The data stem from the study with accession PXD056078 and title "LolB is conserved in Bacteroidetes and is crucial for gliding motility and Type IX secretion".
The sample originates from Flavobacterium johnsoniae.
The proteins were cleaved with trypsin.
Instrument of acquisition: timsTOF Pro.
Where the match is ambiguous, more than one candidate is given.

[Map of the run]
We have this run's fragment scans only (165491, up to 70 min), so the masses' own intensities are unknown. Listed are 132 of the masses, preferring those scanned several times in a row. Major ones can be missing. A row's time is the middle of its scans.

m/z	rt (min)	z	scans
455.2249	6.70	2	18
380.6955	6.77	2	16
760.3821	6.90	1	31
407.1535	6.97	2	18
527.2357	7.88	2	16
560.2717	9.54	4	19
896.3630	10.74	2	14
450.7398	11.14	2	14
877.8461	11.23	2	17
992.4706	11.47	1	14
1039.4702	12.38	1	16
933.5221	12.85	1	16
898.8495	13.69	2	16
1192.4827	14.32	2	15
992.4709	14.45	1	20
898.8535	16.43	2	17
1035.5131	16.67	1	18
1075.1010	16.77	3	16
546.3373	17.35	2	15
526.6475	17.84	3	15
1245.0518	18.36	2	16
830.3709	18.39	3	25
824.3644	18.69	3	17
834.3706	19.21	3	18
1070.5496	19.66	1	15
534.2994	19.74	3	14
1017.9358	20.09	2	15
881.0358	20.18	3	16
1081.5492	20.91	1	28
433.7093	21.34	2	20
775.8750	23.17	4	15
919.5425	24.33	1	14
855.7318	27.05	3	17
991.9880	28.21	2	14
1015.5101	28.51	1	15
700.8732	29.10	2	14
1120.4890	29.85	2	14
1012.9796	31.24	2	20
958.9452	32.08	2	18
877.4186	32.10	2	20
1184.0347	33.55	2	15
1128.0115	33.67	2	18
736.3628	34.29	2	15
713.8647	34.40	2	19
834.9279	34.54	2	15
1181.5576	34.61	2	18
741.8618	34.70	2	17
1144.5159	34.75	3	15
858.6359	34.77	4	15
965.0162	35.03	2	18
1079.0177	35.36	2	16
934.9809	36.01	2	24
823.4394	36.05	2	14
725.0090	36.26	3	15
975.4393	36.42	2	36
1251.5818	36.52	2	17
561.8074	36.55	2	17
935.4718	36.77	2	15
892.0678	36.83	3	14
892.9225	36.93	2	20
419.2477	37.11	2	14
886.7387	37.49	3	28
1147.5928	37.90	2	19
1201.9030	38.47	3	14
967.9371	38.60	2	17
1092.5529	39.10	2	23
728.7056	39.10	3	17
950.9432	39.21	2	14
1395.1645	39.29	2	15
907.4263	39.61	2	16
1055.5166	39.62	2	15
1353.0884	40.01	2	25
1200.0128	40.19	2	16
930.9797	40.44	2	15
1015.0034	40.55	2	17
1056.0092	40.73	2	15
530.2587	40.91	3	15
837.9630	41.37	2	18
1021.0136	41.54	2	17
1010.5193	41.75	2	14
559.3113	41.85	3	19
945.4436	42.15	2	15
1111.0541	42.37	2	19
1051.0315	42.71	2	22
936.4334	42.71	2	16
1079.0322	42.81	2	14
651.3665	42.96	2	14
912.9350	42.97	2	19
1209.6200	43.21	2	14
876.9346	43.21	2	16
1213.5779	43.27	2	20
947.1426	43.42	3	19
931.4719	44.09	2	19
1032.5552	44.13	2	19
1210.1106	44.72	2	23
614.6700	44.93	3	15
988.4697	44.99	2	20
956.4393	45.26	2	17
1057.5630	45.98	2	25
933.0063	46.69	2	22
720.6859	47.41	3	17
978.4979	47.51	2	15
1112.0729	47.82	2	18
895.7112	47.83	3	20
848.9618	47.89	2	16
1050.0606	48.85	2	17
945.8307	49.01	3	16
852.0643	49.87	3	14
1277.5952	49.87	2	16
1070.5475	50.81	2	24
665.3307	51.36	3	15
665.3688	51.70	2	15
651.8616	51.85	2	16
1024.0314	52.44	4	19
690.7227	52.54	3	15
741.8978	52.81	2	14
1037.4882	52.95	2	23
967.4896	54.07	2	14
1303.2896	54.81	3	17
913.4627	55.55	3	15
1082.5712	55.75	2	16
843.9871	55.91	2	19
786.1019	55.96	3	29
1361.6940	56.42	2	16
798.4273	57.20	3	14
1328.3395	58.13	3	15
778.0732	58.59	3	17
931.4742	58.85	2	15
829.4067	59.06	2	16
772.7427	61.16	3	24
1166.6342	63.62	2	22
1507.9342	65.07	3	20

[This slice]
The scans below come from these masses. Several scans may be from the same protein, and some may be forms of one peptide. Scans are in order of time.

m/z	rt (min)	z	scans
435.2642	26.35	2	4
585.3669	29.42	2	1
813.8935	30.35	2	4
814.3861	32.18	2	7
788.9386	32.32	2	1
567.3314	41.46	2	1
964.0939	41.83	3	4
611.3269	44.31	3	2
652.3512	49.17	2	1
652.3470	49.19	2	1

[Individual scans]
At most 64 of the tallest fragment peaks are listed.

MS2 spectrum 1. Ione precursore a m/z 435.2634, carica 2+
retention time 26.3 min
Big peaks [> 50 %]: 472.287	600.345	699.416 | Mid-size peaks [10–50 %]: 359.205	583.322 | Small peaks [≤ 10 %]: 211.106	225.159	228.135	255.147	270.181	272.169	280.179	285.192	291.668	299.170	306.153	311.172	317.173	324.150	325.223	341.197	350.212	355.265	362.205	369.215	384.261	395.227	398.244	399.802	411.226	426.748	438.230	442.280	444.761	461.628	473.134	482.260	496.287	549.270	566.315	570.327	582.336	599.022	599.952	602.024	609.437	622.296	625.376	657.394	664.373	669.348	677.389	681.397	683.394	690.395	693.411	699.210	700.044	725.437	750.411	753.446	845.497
Suggested sequence: GLVQISPR
Conf.: 0.99
Peaks accounted for: 600.345 [y5] | 699.416 [y6] | 472.287 [y4] | 583.322 [y5-NH3] | 359.205 [y3] | 255.147 [y2-NH3] | 582.336 [y5-H2O] | 272.169 [y2] | 291.668 [y5-H2O^2] | 341.197 [y3-H2O] | 228.135 [y4-NH3^2] | 270.181 [b3] | 398.244 [b4] | 681.397 [y6-H2O] | 426.748 [precursor-NH3^2] | 677.389 [b7-H2O] | 350.212 [y6^2]

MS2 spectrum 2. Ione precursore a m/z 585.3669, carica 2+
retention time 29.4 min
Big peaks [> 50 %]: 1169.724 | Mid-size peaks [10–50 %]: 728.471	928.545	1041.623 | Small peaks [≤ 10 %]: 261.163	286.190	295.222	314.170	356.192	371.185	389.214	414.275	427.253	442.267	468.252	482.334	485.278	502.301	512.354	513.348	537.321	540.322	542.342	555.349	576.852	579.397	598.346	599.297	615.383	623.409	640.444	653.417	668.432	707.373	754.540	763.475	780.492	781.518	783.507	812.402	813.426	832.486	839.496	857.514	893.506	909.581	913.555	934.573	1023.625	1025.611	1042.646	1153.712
Suggested sequence: KIAELLLQNK
Conf.: 0.99
Peaks accounted for: 1169.724 [precursor] | 928.545 [y8] | 728.471 [y6] | 1041.623 [y9] | 615.383 [y5] | 668.432 [b6] | 502.301 [y4] | 857.514 [y7] | 909.581 [b8] | 555.349 [b5] | 781.518 [b7] | 485.278 [y4-NH3] | 314.170 [internal IAE] | 576.852 [precursor-NH3^2] | 427.253 [internal IAEL] | 839.496 [y7-H2O] | 640.444 [a6] | 598.346 [y5-NH3] | 389.214 [y3] | 356.192 [internal LQN] | 442.267 [b4] | 1023.625 [b9]

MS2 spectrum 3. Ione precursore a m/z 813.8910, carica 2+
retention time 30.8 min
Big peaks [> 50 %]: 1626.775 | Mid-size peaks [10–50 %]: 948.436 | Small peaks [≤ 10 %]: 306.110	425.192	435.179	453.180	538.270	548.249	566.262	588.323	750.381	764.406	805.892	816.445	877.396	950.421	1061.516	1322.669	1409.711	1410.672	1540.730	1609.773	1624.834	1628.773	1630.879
Suggested sequence: SMSFIIAC(cam)ENGNRK
Conf.: 0.90
Peaks accounted for: 1626.775 [precursor] | 948.436 [y8] | 877.396 [y7] | 1061.516 [y9] | 566.262 [b5] | 453.180 [b4] | 538.270 [a5] | 548.249 [b5-H2O] | 588.323 [y5] | 750.381 [b7] | 306.110 [b3]

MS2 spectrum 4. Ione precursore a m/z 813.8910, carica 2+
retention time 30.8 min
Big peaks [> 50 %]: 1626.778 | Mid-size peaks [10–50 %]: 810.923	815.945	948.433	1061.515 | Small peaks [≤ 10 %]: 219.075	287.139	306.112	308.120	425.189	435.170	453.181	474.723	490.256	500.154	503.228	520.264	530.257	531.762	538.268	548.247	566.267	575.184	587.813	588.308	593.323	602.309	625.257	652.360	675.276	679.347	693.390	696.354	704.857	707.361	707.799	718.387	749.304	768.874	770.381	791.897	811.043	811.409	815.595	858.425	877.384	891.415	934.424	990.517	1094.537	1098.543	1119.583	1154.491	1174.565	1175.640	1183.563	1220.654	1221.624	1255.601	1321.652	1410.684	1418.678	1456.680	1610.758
The same precursor as scan 3 and at about the same time. Recurring here: scan 3's b3, b4, b5, y7, y8 and y9.
Suggested sequence: SMSFIIAC(cam)ENGNRK
Conf.: 0.99
Peaks accounted for: 1626.778 [precursor] | 1061.515 [y9] | 948.433 [y8] | 435.170 [b4-H2O] | 877.384 [y7] | 453.181 [b4] | 566.267 [b5] | 704.857 [y12^2] | 1321.652 [y11] | 548.247 [b5-H2O] | 679.347 [b6] | 306.112 [b3] | 538.268 [a5] | 770.381 [y13^2] | 587.813 [y10^2] | 425.189 [a4] | 696.354 [y12-NH3^2] | 474.723 [y8^2]

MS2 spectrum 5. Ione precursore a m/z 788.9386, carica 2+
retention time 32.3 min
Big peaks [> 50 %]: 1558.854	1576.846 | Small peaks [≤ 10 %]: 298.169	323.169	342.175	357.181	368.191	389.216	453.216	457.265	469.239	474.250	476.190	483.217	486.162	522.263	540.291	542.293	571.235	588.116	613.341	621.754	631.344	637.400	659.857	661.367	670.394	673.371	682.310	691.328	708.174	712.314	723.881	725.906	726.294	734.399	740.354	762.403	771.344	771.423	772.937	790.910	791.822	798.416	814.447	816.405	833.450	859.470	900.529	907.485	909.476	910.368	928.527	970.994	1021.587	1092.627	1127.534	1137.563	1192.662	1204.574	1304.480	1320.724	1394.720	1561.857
Suggested sequence: QKQTALYLLENGAK
Conf.: 0.90
Peaks accounted for: 907.485 [y8] | 1320.724 [y12] | 1192.662 [y11] | 368.191 [b3-NH3] | 631.344 [y6] | 670.394 [b6] | 613.341 [y6-H2O] | 389.216 [y4] | 469.239 [b4-NH3] | 928.527 [b8-H2O] | 833.450 [b7]

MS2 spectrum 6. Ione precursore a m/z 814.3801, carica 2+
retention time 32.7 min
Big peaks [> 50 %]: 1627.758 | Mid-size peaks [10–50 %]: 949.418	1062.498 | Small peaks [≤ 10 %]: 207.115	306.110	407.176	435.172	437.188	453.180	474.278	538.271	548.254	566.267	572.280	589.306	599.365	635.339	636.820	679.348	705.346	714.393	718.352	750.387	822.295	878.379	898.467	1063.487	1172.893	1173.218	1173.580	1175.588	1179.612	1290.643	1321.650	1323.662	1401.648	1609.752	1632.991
Against scan 3, this peptide measures about 0.98 Da heavier. Recurring here: that scan's b3, b4, b5 and b7. Moved by the same mass: that scan's y5 to 589.306, y7 to 878.379, y8 to 949.418, y9 to 1062.498.
Suggested sequence: SMSFIIAC(cam)EN(deam)GNRK
Conf.: 0.98
Peaks accounted for: 1627.758 [precursor] | 949.418 [y8] | 1062.498 [y9] | 435.172 [b4-H2O] | 878.379 [y7] | 566.267 [b5] | 474.278 [y4] | 589.306 [y5] | 453.180 [b4] | 1175.588 [y10] | 705.346 [y12^2] | 548.254 [b5-H2O] | 306.110 [b3] | 538.271 [a5] | 679.348 [b6] | 718.352 [y6] | 750.387 [b7] | 572.280 [y5-NH3]

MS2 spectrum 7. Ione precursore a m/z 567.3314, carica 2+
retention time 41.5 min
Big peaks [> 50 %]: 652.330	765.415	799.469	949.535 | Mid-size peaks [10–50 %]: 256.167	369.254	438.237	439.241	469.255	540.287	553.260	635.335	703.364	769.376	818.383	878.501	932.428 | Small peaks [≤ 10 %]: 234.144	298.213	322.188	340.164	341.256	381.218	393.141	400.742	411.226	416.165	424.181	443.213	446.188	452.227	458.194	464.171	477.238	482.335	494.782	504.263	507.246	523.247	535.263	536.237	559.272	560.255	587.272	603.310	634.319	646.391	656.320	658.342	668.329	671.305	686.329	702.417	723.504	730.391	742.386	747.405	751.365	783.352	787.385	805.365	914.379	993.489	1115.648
Suggested sequence: AIALIVN(deam)GFSK
Conf.: 0.99
Peaks accounted for: 765.415 [y7] | 652.330 [y6] | 949.535 [y9] | 553.260 [y5] | 878.501 [y8] | 256.167 [b3] | 369.254 [b4] | 438.237 [y4] | 341.256 [a4] | 482.335 [b5] | 747.405 [y7-H2O] | 634.319 [y6-H2O] | 298.213 [internal IAL] | 234.144 [y2] | 536.237 [y5-NH3] | 381.218 [y3]

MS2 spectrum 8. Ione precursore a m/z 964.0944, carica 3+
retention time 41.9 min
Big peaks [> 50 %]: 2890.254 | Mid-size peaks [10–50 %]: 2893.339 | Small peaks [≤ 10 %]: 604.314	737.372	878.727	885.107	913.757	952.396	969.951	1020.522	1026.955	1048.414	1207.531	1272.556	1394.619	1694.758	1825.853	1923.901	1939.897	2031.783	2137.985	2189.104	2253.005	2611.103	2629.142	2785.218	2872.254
Suggested sequence: NFSQC(cam)DSLLMGNNC(cam)GAHTFPYIESK
Conf.: 0.60
Peaks accounted for: 2890.254 [precursor] | 2629.142 [y23] | 1207.531 [y21^2] | 1694.758 [y15] | 969.951 [y17^2]

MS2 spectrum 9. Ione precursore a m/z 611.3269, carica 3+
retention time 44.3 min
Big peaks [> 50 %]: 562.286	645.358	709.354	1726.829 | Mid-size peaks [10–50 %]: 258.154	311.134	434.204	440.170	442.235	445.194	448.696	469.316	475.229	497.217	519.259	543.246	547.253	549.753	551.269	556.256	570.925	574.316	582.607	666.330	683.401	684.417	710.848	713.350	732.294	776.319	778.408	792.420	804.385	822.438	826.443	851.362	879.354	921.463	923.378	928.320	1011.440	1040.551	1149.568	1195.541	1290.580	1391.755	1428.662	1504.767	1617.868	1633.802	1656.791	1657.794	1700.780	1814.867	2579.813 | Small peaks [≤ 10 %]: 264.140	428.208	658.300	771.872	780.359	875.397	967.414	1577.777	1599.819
Suggested sequence: DVLNKLPMEFAVEAQK
Conf.: 0.99
Peaks accounted for: 645.358 [y6] | 1617.868 [y14] | 921.463 [y8] | 1149.568 [y10] | 1504.767 [y13] | 792.420 [y7] | 1040.551 [b9] | 574.316 [y5] | 469.316 [internal LNKL] | 442.235 [b4] | 683.401 [b6]

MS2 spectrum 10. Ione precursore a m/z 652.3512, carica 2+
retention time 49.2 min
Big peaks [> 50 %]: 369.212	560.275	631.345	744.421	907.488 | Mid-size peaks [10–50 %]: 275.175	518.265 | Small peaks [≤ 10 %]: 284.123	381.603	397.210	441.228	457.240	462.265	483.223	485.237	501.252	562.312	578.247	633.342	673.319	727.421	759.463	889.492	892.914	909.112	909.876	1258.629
Compared with scan 5, the neutral mass is about 273.17 Da lighter. Recurring here: scan 5's y6 and y8. Moved by the same mass: that scan's b6 to 397.210 (b4 here), b7 to 560.275 (b5 here).
Suggested sequence: (pyro)-QTALYLLENGAK
Conf.: 0.99
Peaks accounted for: 744.421 [y7] | 631.345 [y6] | 907.488 [y8] | 560.275 [b5] | 518.265 [y5] | 275.175 [y3] | 284.123 [b3] | 397.210 [b4] | 889.492 [y8-H2O]

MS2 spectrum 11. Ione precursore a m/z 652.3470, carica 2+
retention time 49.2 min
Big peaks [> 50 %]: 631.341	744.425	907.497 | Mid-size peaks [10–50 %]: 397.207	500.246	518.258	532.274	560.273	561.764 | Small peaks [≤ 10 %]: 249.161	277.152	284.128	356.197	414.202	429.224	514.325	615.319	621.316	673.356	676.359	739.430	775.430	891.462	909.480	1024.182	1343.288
The same precursor as scan 10 and at about the same time. Shared peaks include scan 10's b3, b4, b5, y5, y6, y7 and y8.
Suggested sequence: (pyro)-QTALYLLENGAK
Conf.: 0.90
Peaks accounted for: 744.425 [y7] | 631.341 [y6] | 907.497 [y8] | 560.273 [b5] | 518.258 [y5] | 397.207 [b4] | 500.246 [y5-H2O] | 532.274 [a5] | 284.128 [b3] | 673.356 [b6] | 414.202 [internal LENG]

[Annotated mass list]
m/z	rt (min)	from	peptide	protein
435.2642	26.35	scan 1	GLVQISPR	Iron-regulated ABC transporter membrane component SufB (A0A1M6Q7D5)
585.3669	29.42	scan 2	KIAELLLQNK	Ankyrin (A5FLJ0)
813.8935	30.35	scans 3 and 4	SMSFIIAC(cam)ENGNRK	Ankyrin (A5FLJ0)
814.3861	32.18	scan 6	SMSFIIAC(cam)EN(deam)GNRK	Ankyrin (A5FLJ0)
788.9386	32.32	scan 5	QKQTALYLLENGAK	Ankyrin (A5FLJ0)
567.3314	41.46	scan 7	AIALIVN(deam)GFSK	Iron-regulated ABC transporter membrane component SufB (A0A1M6Q7D5)
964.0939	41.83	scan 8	NFSQC(cam)DSLLMGNNC(cam)GAHTFPYIESK (uncertain)	Iron-regulated ABC transporter membrane component SufB (A0A1M6Q7D5), if the peptide is right
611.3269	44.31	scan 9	DVLNKLPMEFAVEAQK	Iron-regulated ABC transporter membrane component SufB (A0A1M6Q7D5)
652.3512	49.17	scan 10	(pyro)-QTALYLLENGAK	Ankyrin (A5FLJ0)
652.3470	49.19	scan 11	(pyro)-QTALYLLENGAK	Ankyrin (A5FLJ0)

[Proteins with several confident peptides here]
- Scans 1, 7 and 9: 3 peptides of Iron-regulated ABC transporter membrane component SufB (SAMN05444388_101759, A0A1M6Q7D5). These scans cover residues 375-382 and 445-471 of its 482 residues. Scan 8 may belong here too.
- Scans 2, 3, 4, 5, 6, 10 and 11: 4 peptides of Ankyrin (Fjoh_0898, A5FLJ0). These scans cover residues 2-24 and 80-93 of its 450 residues.